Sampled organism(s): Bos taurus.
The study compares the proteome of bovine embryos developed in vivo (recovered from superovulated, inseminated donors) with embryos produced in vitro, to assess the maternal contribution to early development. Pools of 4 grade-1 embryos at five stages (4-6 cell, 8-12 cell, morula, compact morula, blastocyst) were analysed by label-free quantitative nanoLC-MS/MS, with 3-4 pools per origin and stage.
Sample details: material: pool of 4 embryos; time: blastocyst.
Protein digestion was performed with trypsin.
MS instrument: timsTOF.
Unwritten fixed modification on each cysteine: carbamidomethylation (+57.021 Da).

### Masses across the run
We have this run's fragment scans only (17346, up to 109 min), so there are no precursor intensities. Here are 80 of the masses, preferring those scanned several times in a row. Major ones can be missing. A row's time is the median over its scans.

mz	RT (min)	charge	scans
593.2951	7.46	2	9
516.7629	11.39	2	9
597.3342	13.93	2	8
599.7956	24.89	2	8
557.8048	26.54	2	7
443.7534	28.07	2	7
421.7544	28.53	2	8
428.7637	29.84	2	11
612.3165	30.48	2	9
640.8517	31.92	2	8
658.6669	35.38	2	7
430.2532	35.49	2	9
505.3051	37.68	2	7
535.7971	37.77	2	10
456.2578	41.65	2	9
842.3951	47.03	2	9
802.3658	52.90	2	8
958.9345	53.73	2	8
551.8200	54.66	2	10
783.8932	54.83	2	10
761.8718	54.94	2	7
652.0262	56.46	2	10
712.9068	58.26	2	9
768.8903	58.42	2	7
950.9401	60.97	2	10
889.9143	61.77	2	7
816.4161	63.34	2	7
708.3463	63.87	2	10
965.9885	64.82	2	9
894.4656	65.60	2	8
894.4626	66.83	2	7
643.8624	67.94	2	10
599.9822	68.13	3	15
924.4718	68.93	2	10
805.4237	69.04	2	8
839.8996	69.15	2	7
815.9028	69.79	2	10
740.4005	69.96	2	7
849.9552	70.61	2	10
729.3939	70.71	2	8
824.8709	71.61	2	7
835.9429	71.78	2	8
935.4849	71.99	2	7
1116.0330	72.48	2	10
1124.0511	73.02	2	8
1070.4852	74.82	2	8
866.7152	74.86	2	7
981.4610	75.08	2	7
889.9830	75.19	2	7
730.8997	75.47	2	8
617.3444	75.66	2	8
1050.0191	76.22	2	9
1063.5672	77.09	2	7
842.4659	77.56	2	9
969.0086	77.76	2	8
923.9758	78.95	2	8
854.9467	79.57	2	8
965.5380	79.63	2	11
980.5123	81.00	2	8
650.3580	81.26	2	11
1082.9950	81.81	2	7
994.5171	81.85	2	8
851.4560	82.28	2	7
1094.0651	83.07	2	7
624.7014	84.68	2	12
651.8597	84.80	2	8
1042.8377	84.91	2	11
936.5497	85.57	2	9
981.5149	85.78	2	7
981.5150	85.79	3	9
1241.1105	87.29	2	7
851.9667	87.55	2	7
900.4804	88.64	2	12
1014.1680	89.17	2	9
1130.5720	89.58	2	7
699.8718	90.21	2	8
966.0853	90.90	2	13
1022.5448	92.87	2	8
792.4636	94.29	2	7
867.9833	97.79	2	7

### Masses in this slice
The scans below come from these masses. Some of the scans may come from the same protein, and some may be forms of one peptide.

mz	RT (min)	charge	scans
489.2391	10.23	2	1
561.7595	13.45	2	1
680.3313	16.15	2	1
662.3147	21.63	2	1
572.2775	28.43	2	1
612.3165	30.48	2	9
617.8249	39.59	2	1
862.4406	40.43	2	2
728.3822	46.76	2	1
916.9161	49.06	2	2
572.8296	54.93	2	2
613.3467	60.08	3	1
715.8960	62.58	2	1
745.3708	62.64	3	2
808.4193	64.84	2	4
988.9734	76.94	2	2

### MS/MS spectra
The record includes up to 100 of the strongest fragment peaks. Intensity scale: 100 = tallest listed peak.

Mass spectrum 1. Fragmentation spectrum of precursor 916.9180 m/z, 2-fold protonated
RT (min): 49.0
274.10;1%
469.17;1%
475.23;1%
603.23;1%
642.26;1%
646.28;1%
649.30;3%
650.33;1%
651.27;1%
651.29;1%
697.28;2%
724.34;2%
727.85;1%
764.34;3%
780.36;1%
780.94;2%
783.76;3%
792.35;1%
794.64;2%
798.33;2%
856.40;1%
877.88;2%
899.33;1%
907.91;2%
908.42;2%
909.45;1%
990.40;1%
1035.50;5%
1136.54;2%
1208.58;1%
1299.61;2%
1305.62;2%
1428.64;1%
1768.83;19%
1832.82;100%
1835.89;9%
Peak labels: y5 = 764.34 | y8 +GTL = 1035.50 | y9 +T = 1136.54 | y10 +Y = 1299.61 | y12(2+) +IM(+15.99) = 780.36 | b3 +GTD = 274.10 | b6 +IM(+15.99)Y = 697.28 | b7 +T = 798.33 | y11-H2O = 1428.64 | precursor-H2O(2+) = 907.91 | precursor = 1832.82
Best match: GTDIM(+15.99)YTGTLDCWRK, probability 90%
Source protein: ADP/ATP translocase 2 (SLC25A5, Q8SQH5)

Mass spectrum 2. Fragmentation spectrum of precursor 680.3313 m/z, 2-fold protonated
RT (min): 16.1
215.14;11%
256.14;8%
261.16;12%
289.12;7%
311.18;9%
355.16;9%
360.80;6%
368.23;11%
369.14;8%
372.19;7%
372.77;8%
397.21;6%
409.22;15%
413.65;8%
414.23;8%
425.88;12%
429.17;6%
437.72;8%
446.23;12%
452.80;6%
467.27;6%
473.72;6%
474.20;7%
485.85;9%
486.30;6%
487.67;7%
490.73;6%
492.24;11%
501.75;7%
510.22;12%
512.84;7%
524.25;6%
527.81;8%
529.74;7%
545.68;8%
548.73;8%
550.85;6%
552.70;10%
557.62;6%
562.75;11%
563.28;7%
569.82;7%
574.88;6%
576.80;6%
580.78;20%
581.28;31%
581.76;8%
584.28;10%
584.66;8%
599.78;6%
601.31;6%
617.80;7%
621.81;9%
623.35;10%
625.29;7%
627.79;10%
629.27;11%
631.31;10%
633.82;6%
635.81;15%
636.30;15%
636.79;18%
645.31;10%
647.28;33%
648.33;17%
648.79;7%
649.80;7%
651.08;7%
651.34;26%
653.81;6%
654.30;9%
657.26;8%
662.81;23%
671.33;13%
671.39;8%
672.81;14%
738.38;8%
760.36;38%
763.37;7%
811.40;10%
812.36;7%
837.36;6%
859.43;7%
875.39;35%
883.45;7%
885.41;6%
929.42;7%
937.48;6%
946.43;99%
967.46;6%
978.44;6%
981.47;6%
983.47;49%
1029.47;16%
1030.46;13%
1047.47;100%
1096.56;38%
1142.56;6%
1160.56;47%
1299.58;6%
Peak labels: y4 = 510.22 | y5 +H = 647.28 | y6 +L = 760.36 | y7 +D = 875.39 | y8 +A = 946.43 | y8(2+) = 473.72 | y9 +T = 1047.47 | y9(2+) = 524.25 | y10 +L = 1160.56 | y10(2+) = 580.78 | b4 = 414.23 | b9 = 937.48 | y5-H2O = 629.27 | y7-CH4SO = 811.40 | y8-NH3 = 929.42 | y9-CH4SO = 983.47 | y9-H2O = 1029.47 | y9-NH3 = 1030.46 | y9-CH4SO(2+) = 492.24 | y10-CH4SO = 1096.56 | y10-H2O = 1142.56 | y11-H2O(2+) = 635.81 | y11-NH3(2+) = 636.30 | b4-NH3 = 397.21 | b5-H2O = 467.27 | precursor-CH4SO(2+) = 648.33 | precursor-H2O(2+) = 671.33 | int LT = 215.14 | y11-NH3(2+) M+1 = 636.79
Best match: AQLTADLHSM(+15.99)EK, probability 99%
Source protein: TACC3 protein (TACC3, A6QL93)

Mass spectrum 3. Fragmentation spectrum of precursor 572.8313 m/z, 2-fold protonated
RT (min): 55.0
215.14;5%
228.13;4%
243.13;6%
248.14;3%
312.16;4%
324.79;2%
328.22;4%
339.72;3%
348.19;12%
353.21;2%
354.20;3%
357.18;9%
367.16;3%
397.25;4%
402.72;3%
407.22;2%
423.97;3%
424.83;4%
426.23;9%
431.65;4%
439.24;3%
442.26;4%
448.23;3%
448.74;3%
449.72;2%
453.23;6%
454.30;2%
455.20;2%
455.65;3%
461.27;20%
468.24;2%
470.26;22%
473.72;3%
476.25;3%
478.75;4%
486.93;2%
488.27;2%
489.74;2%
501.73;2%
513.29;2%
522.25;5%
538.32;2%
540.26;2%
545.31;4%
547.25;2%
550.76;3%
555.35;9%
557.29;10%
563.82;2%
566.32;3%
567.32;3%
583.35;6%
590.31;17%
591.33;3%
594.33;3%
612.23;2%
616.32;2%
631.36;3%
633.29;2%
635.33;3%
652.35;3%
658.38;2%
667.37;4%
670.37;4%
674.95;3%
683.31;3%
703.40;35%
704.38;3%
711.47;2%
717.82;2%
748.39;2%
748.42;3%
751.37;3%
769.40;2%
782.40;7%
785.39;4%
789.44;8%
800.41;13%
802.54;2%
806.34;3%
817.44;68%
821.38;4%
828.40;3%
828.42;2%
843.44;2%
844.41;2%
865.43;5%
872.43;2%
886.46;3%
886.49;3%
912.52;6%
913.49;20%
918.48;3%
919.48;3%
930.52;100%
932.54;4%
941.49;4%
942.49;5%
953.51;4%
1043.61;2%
Peak labels: y3 +SNK = 348.19 | y4 +I = 461.27 | y5 +E = 590.31 | y6 +L = 703.40 | y7 +N = 817.44 | y8 +L = 930.52 | y9 +I = 1043.61 | b2 +TI = 215.14 | b3 +L = 328.22 | b4 +N = 442.26 | b5 +L = 555.35 | y7-NH3 = 800.41 | y8-H2O = 912.52 | y8-NH3 = 913.49 | y9-H2O(2+) = 513.29 | b5-NH3 = 538.32 | b6-NH3 = 667.37 | precursor-H2O(2+) = 563.82 | int LN = 228.13 | int LE = 243.13 | int NLE = 357.18 | int ILNL = 454.30 | int LNLE = 470.26
Best match: TILNLEISNK, probability 99%
Source protein: Cell division cycle and apoptosis regulator protein 1 (CCAR1, Q17R04)

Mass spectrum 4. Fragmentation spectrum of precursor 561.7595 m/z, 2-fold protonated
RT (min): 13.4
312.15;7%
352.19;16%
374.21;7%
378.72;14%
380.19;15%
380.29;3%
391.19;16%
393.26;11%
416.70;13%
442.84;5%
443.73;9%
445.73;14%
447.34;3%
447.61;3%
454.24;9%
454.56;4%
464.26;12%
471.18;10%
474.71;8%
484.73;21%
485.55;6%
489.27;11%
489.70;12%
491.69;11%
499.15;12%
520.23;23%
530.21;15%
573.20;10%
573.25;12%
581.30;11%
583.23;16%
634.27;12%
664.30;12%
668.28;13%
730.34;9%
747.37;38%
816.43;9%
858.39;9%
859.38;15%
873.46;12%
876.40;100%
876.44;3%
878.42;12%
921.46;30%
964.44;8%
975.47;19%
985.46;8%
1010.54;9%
Peak labels: y3 +SER = 391.19 | y4 +E = 520.23 | y5 +N = 634.27 | y6 +I = 747.37 | y7 +E = 876.40 | y8 +V = 975.47 | y6-NH3 = 730.34 | y7-H2O = 858.39 | y7-NH3 = 859.38
Best match: M(+15.99)VEINESER, probability 99%
Source protein: Transposase (Q1L836)

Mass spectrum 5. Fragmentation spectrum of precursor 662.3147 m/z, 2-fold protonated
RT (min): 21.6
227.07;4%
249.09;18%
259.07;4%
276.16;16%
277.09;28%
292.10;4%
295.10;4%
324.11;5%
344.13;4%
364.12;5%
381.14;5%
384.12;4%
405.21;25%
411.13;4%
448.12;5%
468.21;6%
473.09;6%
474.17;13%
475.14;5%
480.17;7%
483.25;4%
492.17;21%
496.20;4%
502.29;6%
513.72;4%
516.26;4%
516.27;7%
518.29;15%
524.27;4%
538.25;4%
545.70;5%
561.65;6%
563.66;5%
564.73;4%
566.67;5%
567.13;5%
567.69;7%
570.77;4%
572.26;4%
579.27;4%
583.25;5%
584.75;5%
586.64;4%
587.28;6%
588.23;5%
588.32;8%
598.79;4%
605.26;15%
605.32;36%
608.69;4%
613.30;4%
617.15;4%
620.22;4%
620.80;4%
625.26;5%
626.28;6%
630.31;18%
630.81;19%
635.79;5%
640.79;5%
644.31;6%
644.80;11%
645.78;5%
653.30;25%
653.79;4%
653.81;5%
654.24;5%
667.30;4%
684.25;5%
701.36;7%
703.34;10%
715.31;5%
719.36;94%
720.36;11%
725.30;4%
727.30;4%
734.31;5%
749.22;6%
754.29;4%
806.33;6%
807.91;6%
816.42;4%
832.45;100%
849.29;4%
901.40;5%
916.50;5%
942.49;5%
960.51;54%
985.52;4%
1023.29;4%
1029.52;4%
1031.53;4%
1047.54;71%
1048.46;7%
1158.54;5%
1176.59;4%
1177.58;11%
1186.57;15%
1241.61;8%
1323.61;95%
Peak labels: y2 +TR = 276.16 | y3 +E = 405.21 | y4 +L = 518.29 | y5 +S = 605.32 | y6 +N = 719.36 | y7 +I = 832.45 | y8 +Q = 960.51 | y9 +S = 1047.54 | y9(2+) = 524.27 | y10 +E = 1176.59 | b2 +M(+15.99)E = 277.09 | b3 +S = 364.12 | b4 +Q = 492.17 | b5 +I = 605.26 | b7 +NS = 806.33 | b9 +LE = 1048.46 | y6-H2O = 701.36 | y8-H2O = 942.49 | y9-H2O = 1029.52 | b2-H2O = 259.07 | b4-H2O = 474.17 | b4-NH3 = 475.14 | b5-NH3 = 588.23 | b8-H2O = 901.40 | a2 = 249.09 | precursor-CH4SO(2+) = 630.31 | precursor-H2O(2+) = 653.30 | precursor-NH3(2+) = 653.79 | precursor = 1323.61 | precursor-CH4SO(2+) M+1 = 630.81
Best match: M(+15.99)ESQINSLETR, probability 99%
Source protein: Transposase (Q1L836)

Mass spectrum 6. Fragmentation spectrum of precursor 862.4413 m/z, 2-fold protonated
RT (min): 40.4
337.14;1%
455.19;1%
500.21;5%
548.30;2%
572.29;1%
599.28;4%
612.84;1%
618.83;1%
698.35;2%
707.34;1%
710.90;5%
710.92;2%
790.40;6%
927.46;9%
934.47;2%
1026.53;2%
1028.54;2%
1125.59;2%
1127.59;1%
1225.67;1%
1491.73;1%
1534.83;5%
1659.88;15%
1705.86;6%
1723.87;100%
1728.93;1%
Peak labels: y5 = 548.30 | y9 = 790.40 | y10 +H = 927.46 | y11 +V = 1026.53 | y12 +V = 1125.59 | y13(2+) +V = 612.84 | y15(2+) +PV = 710.90 | y16 +N = 1534.83 | b4 = 500.21 | b5 +V = 599.28 | b6 +V = 698.35 | b8 +VH = 934.47 | precursor = 1723.87
Best match: (+42.01)-M(+15.99)NPVVVVHGGGASNISK, probability 99%
Source protein: Isoaspartyl peptidase/L-asparaginase (ASRGL1, Q32LE5)

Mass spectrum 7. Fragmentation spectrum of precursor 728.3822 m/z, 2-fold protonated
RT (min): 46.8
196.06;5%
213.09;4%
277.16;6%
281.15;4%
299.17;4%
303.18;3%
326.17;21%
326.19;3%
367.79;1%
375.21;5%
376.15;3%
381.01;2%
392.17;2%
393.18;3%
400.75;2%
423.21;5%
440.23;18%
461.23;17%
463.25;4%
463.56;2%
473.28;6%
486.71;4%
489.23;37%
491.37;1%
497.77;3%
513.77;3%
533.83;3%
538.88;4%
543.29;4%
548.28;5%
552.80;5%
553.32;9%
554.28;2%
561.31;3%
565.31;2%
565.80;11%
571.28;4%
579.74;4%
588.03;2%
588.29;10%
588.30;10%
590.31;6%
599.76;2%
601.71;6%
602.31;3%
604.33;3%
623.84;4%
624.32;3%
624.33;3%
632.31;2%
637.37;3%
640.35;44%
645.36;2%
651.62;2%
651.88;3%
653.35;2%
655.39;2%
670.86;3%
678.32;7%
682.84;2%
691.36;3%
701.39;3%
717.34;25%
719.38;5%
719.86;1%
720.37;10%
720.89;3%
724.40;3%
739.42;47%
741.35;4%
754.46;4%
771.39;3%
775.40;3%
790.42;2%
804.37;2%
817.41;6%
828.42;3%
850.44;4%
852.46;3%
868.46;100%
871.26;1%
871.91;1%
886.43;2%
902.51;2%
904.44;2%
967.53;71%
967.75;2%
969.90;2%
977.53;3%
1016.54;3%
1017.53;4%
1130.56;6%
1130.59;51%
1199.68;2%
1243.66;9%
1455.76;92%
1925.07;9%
Peak labels: y2 +QR = 303.18 | y3 +H = 440.23 | y4 +I = 553.32 | y5 +S = 640.35 | y6 +V = 739.42 | y7 +E = 868.46 | y8 +V = 967.53 | y9 +Y = 1130.59 | y9(2+) = 565.80 | y10 +I = 1243.66 | y11(2+) +P = 670.86 | b2 +DP = 213.09 | b3 +I = 326.17 | b4 +Y = 489.23 | b5 +V = 588.30 | b6 +E = 717.34 | y3-NH3 = 423.21 | y7-H2O = 850.44 | b11-H2O(2+) = 632.31 | a4 = 461.23 | precursor-H2O(2+) = 719.38 | precursor-NH3(2+) = 719.86 | precursor = 1455.76 | int PIYVE = 602.31 | int PIYVEV = 701.39
Best match: DPIYVEVSIHQR, probability 99%
Source protein: Zona pellucida sperm-binding protein 4 (ZP4, Q9BH11)

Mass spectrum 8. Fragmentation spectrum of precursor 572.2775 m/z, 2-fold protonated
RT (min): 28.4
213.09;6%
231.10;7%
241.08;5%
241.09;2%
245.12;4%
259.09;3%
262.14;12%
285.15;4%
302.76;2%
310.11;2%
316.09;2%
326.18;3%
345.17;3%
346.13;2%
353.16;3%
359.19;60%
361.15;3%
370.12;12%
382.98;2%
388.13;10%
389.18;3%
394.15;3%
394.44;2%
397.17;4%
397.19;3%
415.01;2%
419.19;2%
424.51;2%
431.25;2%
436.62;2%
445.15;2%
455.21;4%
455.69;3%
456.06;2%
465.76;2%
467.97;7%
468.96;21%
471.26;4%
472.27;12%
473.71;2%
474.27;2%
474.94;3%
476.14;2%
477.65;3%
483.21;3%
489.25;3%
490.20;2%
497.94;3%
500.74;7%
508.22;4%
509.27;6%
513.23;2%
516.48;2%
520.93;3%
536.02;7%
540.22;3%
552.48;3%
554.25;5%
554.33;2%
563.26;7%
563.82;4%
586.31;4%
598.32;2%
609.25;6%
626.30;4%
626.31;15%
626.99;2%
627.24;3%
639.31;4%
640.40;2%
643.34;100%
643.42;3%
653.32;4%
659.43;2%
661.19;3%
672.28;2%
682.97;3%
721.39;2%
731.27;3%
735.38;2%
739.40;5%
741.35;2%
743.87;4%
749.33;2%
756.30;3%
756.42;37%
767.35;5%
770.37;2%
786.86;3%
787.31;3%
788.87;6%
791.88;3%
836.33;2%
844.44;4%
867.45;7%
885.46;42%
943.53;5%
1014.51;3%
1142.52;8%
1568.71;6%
Peak labels: y2 +DK = 262.14 | y3 +P = 359.19 | y4 +L = 472.27 | y5 +N = 586.31 | y6 +G = 643.34 | y7 +I = 756.42 | y8 +E = 885.46 | y9 +E = 1014.51 | b2 +EE = 259.09 | b3 +E = 388.13 | b6 +IGN = 672.28 | y2-NH3 = 245.12 | y5-NH3(2+) = 285.15 | y6-NH3 = 626.31 | y7-NH3 = 739.40 | y8-H2O = 867.45 | b2-H2O = 241.08 | b3-H2O = 370.12 | b4-H2O = 483.21 | b5-H2O = 540.22 | b7-H2O = 767.35 | a2 = 231.10 | int PD = 213.09
Best match: EEEIGNLPDK, probability 99%
Source protein: Transposase (Q1L836)

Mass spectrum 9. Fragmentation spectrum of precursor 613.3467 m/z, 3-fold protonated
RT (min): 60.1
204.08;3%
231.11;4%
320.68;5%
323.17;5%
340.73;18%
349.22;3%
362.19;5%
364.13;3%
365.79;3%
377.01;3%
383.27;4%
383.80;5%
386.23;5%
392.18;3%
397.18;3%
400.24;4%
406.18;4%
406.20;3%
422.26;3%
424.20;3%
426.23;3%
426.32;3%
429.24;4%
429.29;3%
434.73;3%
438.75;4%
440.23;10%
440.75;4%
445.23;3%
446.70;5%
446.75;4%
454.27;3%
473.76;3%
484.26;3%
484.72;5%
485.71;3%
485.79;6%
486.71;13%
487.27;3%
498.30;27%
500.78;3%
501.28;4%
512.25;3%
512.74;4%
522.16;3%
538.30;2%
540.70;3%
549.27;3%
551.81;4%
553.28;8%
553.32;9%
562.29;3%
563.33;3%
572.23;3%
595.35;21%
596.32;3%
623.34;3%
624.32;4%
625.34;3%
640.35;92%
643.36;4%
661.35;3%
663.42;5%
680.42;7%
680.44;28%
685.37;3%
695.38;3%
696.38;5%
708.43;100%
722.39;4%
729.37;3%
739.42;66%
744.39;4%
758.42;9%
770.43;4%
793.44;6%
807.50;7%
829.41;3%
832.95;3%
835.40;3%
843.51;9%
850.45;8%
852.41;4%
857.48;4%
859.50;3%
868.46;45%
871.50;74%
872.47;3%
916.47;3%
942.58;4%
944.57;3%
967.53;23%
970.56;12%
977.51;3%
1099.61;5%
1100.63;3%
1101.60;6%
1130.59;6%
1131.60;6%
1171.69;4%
Relative to scan 7, this peptide measures about 382.27 Da heavier. The peaks in common include scan 7's y3, y4, y5, y6, y7, y8 and y9. Shifted by that mass: scan 7's b2 to 595.35 (b5 here), b3 to 708.43 (b6 here), b4 to 871.50 (b7 here), b5 to 970.56 (b8 here), b6 to 1099.61 (b9 here).
Peak labels: y3 +HQR = 440.23 | y4 +I = 553.32 | y5 +S = 640.35 | y5(2+) = 320.68 | y6 +V = 739.42 | y7 +E = 868.46 | y7(2+) = 434.73 | y8 +V = 967.53 | y8(2+) = 484.26 | y9 +Y = 1130.59 | b3 +LLR = 383.27 | b4 +D = 498.30 | b5 +P = 595.35 | b6 +I = 708.43 | b7 +Y = 871.50 | b8 +V = 970.56 | b8(2+) = 485.79 | b9 +E = 1099.61 | b11(2+) +VS = 643.36 | y6-NH3 = 722.39 | y7-H2O = 850.45 | a6 = 680.44 | a8 = 942.58 | int YVE = 392.18 | y9 M+1 = 1131.60
Best match: LLRDPIYVEVSIHQR, probability 99%
Source protein: Zona pellucida sperm-binding protein 4 (ZP4, Q9BH11)

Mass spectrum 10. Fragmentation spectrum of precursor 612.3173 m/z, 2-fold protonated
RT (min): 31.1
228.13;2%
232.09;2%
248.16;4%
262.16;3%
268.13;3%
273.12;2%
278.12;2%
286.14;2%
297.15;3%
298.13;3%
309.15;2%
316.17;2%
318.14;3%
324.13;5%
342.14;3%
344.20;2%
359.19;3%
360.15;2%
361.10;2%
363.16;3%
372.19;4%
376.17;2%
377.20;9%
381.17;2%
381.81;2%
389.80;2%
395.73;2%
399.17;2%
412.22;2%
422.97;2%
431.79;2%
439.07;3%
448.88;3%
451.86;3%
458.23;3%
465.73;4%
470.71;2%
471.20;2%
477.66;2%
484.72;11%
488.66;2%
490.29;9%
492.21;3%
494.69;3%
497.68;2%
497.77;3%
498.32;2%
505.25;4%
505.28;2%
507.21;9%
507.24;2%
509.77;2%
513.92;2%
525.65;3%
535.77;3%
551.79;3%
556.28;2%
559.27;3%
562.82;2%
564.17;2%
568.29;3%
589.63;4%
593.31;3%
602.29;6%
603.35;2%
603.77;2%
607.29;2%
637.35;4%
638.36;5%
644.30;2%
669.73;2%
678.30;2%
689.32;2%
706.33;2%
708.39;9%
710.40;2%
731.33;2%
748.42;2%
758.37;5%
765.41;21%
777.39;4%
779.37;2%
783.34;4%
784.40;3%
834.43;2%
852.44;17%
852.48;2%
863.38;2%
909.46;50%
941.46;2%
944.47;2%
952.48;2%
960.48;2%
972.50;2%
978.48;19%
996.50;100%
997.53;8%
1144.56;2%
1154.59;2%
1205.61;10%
Peak labels: y2 +TK = 248.16 | y3 +E = 377.20 | y4 +I = 490.29 | y5 +F = 637.35 | y6 +A = 708.39 | y7 +G = 765.41 | y8 +S = 852.44 | y9 +G = 909.46 | y10 +S = 996.50 | b3 +AGV = 228.13 | b5 +SG = 372.19 | y3-H2O = 359.19 | y8-H2O = 834.43 | y10-H2O = 978.48 | y12-NH3(2+) = 568.29 | b4-H2O = 297.15 | int SGS = 232.09 | int GSGA = 273.12 | int SGAF = 363.16
Best match: AGVSGSGAFIETK, probability 99%
Source protein: Zona pellucida sperm-binding protein 4 (ZP4, Q9BH11)

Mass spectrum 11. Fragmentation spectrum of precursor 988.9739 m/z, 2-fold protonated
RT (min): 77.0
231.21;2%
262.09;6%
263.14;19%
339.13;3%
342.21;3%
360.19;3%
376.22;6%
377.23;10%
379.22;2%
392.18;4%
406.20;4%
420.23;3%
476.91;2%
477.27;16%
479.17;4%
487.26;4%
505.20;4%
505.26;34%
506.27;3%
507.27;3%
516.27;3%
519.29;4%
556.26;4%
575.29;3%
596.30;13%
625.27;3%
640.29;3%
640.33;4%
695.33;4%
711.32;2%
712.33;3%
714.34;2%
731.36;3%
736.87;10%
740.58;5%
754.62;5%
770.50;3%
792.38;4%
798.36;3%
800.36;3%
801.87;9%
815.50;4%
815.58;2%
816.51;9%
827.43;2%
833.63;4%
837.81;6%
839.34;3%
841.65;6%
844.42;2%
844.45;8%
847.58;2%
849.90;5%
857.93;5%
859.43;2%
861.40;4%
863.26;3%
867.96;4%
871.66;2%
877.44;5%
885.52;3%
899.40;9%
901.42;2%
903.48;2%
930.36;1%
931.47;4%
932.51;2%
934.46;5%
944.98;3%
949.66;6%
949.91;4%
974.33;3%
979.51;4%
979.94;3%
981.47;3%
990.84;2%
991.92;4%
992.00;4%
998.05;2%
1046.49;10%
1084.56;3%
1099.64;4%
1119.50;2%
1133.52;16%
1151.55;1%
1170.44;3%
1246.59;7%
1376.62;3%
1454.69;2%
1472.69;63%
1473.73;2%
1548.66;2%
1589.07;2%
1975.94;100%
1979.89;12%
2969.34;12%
Peak labels: y5 = 596.30 | y6 +D = 711.32 | y7 +S = 798.36 | y8 +T = 899.40 | y9 +F = 1046.49 | y10 +S = 1133.52 | y11 +I = 1246.59 | y13 +PE = 1472.69 | y15(2+) +LE = 857.93 | b2 +YV = 263.14 | b3 +L = 376.22 | b4 +E = 505.26 | b6 +PE = 731.36 | b7 +I = 844.45 | b8 +S = 931.47 | y13-H2O = 1454.69 | y14-H2O(2+) = 792.38 | b4-H2O = 487.26 | a4 = 477.27 | a8 = 903.48
Best match: YVLEPEISFTSDNSFTK, probability 99%
Source protein: UDP-glucose ceramide glucosyltransferase-like 1 (UGGT1, A0AAA9TE87)

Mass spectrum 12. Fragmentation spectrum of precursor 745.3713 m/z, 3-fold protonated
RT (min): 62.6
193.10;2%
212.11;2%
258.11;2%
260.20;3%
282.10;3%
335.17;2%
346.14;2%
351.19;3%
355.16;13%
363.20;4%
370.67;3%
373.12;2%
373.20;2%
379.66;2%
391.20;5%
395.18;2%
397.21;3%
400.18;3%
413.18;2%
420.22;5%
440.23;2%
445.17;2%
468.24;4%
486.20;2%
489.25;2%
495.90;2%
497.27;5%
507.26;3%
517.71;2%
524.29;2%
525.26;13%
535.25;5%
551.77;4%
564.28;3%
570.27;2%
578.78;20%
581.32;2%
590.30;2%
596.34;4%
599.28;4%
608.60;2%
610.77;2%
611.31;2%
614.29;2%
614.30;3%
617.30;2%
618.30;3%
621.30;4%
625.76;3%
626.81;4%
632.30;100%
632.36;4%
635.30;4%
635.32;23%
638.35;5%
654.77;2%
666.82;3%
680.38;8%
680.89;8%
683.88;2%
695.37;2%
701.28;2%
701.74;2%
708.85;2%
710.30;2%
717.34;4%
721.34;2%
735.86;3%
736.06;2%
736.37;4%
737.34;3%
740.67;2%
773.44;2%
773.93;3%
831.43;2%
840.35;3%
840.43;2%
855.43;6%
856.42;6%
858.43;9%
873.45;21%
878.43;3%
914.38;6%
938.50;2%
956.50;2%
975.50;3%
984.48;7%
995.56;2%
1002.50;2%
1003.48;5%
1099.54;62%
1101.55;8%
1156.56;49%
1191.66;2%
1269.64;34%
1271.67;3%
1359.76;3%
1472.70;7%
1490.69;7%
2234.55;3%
Peak labels: -
Best match: no peptide assigned

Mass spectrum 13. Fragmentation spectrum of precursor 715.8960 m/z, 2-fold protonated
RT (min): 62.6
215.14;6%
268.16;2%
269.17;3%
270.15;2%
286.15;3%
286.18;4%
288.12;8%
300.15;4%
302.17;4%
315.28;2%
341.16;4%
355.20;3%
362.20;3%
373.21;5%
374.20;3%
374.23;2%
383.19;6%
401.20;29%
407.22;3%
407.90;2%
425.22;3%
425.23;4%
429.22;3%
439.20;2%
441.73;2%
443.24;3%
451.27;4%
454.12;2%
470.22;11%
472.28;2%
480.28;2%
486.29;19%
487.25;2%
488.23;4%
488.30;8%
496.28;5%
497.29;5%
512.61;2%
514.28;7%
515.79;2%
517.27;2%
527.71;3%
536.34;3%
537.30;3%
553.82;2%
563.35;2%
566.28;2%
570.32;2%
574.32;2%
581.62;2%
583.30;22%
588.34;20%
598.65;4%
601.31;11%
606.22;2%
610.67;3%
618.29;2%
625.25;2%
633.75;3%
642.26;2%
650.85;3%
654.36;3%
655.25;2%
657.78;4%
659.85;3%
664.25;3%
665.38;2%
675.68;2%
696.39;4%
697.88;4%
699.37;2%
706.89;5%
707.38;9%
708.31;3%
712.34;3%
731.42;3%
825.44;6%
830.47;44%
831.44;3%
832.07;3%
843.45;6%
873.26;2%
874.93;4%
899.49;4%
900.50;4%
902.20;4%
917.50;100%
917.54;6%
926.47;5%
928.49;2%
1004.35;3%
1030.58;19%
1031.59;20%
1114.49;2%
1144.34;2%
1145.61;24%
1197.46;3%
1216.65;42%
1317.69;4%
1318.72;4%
Peak labels: y5 = 588.34 | y7 +IE = 830.47 | y8 +S = 917.50 | y9 +L = 1030.58 | y9(2+) = 515.79 | y10 +D = 1145.61 | y11 +A = 1216.65 | y12 +T = 1317.69 | b2 +IT = 215.14 | b3 +A = 286.18 | b4 +D = 401.20 | b5 +L = 514.28 | b6 +S = 601.31 | b8 +IE = 843.45 | y5-H2O = 570.32 | y6-H2O = 699.37 | y7-NH3(2+) = 407.22 | y8-H2O = 899.49 | y12-NH3(2+) = 650.85 | b3-H2O = 268.16 | b4-H2O = 383.19 | b5-H2O = 496.28 | b6-H2O = 583.30 | b7-H2O = 696.39 | b8-H2O = 825.44 | b9-H2O = 926.47 | a4 = 373.21 | a5 = 486.29 | precursor-H2O(2+) = 706.89 | precursor-NH3(2+) = 707.38 | int TAD = 288.12 | y8-H2O M+1 = 900.50 | y9 M+1 = 1031.59
Best match: ITADLSIETLQAR, probability 99%
Source protein: Transposase (Q1L836)

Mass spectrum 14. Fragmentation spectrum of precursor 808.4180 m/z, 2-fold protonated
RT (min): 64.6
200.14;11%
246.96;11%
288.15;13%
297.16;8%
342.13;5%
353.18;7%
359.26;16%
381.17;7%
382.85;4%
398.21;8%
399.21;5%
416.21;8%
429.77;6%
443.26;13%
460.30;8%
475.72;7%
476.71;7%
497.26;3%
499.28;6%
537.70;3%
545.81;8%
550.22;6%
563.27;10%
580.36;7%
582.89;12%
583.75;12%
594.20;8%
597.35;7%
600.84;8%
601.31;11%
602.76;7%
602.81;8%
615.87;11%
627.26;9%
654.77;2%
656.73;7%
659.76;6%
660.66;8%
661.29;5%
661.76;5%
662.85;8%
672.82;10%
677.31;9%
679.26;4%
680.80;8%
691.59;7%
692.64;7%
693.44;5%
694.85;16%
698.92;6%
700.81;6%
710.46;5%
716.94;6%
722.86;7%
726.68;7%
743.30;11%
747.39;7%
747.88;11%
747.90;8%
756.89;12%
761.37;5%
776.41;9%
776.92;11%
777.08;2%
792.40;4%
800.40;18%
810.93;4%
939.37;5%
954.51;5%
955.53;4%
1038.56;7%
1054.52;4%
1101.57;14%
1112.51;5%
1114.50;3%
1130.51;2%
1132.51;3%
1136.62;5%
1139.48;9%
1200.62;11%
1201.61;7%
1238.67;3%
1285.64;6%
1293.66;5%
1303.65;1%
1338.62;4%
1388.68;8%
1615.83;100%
Peak labels: y3 +VLK = 359.26 | y4 +T = 460.30 | y5 +H = 597.35 | y6 +I = 710.46 | y8 +DE = 954.51 | y9 +M(+15.99) = 1101.57 | y10 +V = 1200.62 | y12 +ST = 1388.68 | y12(2+) = 694.85 | b4 = 416.21 | y6-NH3 = 693.44 | y10-CH4SO = 1136.62 | y12-CH4SO(2+) = 662.85 | b3-H2O = 297.16 | b5-H2O = 497.26 | b10-NH3 = 1139.48 | b12-H2O = 1338.62 | a2 = 200.14 | precursor-CH4SO(2+) = 776.41 | precursor-CH4SO(2+) M+1 = 776.92
Best match: NLSTVM(+15.99)DEIHTVLK, probability 90%
Source protein: Cell division cycle and apoptosis regulator protein 1 (CCAR1, Q17R04)

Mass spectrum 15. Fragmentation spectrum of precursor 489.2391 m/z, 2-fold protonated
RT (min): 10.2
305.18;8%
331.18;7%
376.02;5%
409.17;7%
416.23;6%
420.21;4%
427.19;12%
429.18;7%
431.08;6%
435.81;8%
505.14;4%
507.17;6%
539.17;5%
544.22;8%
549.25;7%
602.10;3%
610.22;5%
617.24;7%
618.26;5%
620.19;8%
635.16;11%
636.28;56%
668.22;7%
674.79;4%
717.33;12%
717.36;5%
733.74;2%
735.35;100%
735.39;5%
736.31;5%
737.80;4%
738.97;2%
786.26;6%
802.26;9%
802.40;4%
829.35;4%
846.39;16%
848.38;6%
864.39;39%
Peak labels: y3 +GTK = 305.18 | y4 +D = 420.21 | y5 +E = 549.25 | y6 +S = 636.28 | y7 +V = 735.35 | y8 +E = 864.39 | y7-H2O = 717.33 | y8-H2O = 846.39
Best match: IEVSEDGTK, probability 99%
Source protein: Glia-derived nexin (SERPINE2, A0AAA9S3N0)

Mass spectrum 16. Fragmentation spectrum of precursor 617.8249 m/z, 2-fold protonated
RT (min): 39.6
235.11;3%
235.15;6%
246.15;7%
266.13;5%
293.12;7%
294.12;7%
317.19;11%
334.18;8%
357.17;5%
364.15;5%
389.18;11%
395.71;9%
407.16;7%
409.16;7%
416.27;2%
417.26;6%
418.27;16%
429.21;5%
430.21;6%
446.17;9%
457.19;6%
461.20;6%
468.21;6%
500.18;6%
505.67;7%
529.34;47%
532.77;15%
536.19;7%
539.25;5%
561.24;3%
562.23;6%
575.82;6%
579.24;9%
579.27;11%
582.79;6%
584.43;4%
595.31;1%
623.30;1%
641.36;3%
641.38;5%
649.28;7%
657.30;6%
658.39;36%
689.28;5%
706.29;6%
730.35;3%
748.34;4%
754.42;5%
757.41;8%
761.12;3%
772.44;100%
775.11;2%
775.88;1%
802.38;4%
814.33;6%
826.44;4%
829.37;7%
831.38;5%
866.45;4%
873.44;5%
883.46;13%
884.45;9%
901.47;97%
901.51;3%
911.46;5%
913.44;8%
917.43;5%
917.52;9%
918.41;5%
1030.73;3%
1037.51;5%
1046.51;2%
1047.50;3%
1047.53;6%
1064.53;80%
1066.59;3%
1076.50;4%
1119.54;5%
Peak labels: y2 +AR = 246.15 | y3 +A = 317.19 | y4 +V = 416.27 | y5 +L = 529.34 | y6 +E = 658.39 | y7 +N = 772.44 | y8 +E = 901.47 | y9 +Y = 1064.53 | y9(2+) = 532.77 | b3 +AVY = 334.18 | y6-NH3 = 641.36 | y7-H2O = 754.42 | y8-H2O = 883.46 | y8-NH3 = 884.45 | y9-H2O = 1046.51 | y9-NH3 = 1047.50 | b6-NH3 = 689.28 | int YENE = 536.19
Best match: AVYENELVAAR, probability 99%
Source protein: Zona pellucida sperm-binding protein 4 (ZP4, Q9BH11)

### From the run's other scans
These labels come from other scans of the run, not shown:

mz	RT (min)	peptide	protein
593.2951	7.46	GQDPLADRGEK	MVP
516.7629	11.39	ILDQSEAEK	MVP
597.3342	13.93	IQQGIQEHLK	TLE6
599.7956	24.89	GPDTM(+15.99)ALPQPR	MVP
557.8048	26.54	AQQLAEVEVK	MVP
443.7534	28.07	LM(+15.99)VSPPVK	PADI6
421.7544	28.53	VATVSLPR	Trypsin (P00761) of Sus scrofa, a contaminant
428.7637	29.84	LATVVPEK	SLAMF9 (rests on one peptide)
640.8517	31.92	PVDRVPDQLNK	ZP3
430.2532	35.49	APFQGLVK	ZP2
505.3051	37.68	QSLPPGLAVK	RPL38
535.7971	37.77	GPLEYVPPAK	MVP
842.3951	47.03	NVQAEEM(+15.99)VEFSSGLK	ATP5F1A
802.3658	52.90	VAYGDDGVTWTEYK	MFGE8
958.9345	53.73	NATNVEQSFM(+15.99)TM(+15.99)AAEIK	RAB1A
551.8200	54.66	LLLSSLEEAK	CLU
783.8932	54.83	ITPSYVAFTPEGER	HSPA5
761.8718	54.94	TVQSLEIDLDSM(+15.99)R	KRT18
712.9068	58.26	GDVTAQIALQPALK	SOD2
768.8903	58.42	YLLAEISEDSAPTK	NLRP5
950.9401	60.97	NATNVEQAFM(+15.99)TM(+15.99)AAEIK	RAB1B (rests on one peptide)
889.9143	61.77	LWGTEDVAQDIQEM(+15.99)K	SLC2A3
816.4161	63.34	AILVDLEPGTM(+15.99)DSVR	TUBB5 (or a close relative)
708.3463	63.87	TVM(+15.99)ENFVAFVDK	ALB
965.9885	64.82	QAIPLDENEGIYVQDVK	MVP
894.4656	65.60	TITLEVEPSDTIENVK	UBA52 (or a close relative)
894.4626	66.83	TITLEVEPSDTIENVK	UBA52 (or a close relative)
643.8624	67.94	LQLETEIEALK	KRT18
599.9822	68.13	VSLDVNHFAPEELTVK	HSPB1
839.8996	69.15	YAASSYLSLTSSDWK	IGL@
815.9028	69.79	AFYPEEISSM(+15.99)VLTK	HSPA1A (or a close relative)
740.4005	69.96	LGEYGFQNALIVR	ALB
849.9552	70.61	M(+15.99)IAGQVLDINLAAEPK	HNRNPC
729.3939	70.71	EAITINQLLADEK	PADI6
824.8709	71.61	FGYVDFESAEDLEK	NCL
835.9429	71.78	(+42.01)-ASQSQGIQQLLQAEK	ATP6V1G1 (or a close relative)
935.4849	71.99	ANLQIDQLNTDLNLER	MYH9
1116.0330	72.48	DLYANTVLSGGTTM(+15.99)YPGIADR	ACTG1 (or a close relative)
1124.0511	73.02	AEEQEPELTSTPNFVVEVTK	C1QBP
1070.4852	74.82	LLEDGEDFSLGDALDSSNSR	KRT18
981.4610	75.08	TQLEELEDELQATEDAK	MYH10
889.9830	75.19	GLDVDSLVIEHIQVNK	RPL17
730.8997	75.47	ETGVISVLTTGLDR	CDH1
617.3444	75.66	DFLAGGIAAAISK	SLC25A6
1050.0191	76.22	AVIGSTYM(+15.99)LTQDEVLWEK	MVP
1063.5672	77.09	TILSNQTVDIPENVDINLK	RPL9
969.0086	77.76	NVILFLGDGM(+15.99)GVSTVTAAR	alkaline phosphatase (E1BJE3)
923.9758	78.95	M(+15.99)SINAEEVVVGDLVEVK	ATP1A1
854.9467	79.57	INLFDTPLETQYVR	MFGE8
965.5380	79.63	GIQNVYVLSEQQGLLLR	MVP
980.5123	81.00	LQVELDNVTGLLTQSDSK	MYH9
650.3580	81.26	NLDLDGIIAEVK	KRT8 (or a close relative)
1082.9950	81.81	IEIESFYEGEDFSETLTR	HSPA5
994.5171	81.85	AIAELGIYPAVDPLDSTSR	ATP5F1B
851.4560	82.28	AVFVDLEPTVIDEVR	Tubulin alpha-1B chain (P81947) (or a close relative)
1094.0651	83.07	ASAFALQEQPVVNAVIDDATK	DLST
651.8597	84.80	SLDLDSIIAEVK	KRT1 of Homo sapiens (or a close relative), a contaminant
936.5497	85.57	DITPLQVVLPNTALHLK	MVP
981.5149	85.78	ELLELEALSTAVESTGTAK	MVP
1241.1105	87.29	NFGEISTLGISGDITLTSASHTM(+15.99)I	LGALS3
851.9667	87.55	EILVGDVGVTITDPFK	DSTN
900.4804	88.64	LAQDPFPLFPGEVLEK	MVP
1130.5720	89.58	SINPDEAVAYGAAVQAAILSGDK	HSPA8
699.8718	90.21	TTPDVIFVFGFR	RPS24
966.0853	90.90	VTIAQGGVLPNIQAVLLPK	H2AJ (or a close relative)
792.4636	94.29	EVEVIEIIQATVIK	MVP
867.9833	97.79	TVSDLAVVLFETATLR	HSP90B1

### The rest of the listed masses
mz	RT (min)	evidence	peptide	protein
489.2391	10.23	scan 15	IEVSEDGTK	SERPINE2
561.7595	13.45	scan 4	M(+15.99)VEINESER	Transposase (Q1L836)
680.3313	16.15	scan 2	AQLTADLHSM(+15.99)EK	TACC3
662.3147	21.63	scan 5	M(+15.99)ESQINSLETR	Transposase (Q1L836)
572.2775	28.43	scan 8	EEEIGNLPDK	Transposase (Q1L836)
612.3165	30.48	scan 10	AGVSGSGAFIETK	ZP4
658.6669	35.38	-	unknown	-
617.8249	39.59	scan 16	AVYENELVAAR	ZP4
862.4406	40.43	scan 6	(+42.01)-M(+15.99)NPVVVVHGGGASNISK	ASRGL1
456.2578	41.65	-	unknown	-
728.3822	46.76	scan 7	DPIYVEVSIHQR	ZP4
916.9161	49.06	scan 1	GTDIM(+15.99)YTGTLDCWRK	SLC25A5
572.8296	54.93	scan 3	TILNLEISNK	CCAR1
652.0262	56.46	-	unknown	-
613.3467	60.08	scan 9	LLRDPIYVEVSIHQR	ZP4
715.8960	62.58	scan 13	ITADLSIETLQAR	Transposase (Q1L836)
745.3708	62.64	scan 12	unknown	-
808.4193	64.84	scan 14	NLSTVM(+15.99)DEIHTVLK	CCAR1
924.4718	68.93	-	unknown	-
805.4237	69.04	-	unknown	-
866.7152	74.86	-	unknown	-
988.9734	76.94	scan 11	YVLEPEISFTSDNSFTK	UGGT1
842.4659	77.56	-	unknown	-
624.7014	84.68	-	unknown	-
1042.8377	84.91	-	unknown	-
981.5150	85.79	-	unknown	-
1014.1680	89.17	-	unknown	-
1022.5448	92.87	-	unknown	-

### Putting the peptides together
- Scans 3 and 14: 2 peptides of Cell division cycle and apoptosis regulator protein 1 (CCAR1, Q17R04). These scans cover residues 1067-1076 and 1116-1129 of its 1149 residues.
- Scans 4, 5, 8 and 13: 4 peptides of Transposase (Q1L836). These scans cover residues 23-32, 49-59, 113-121 and 236-248 of its 308 residues.
- Scans 7, 9, 10 and 16: 4 peptides of Zona pellucida sperm-binding protein 4 (ZP4, Q9BH11). These scans cover residues 114-126, 253-263 and 341-355 of its 534 residues.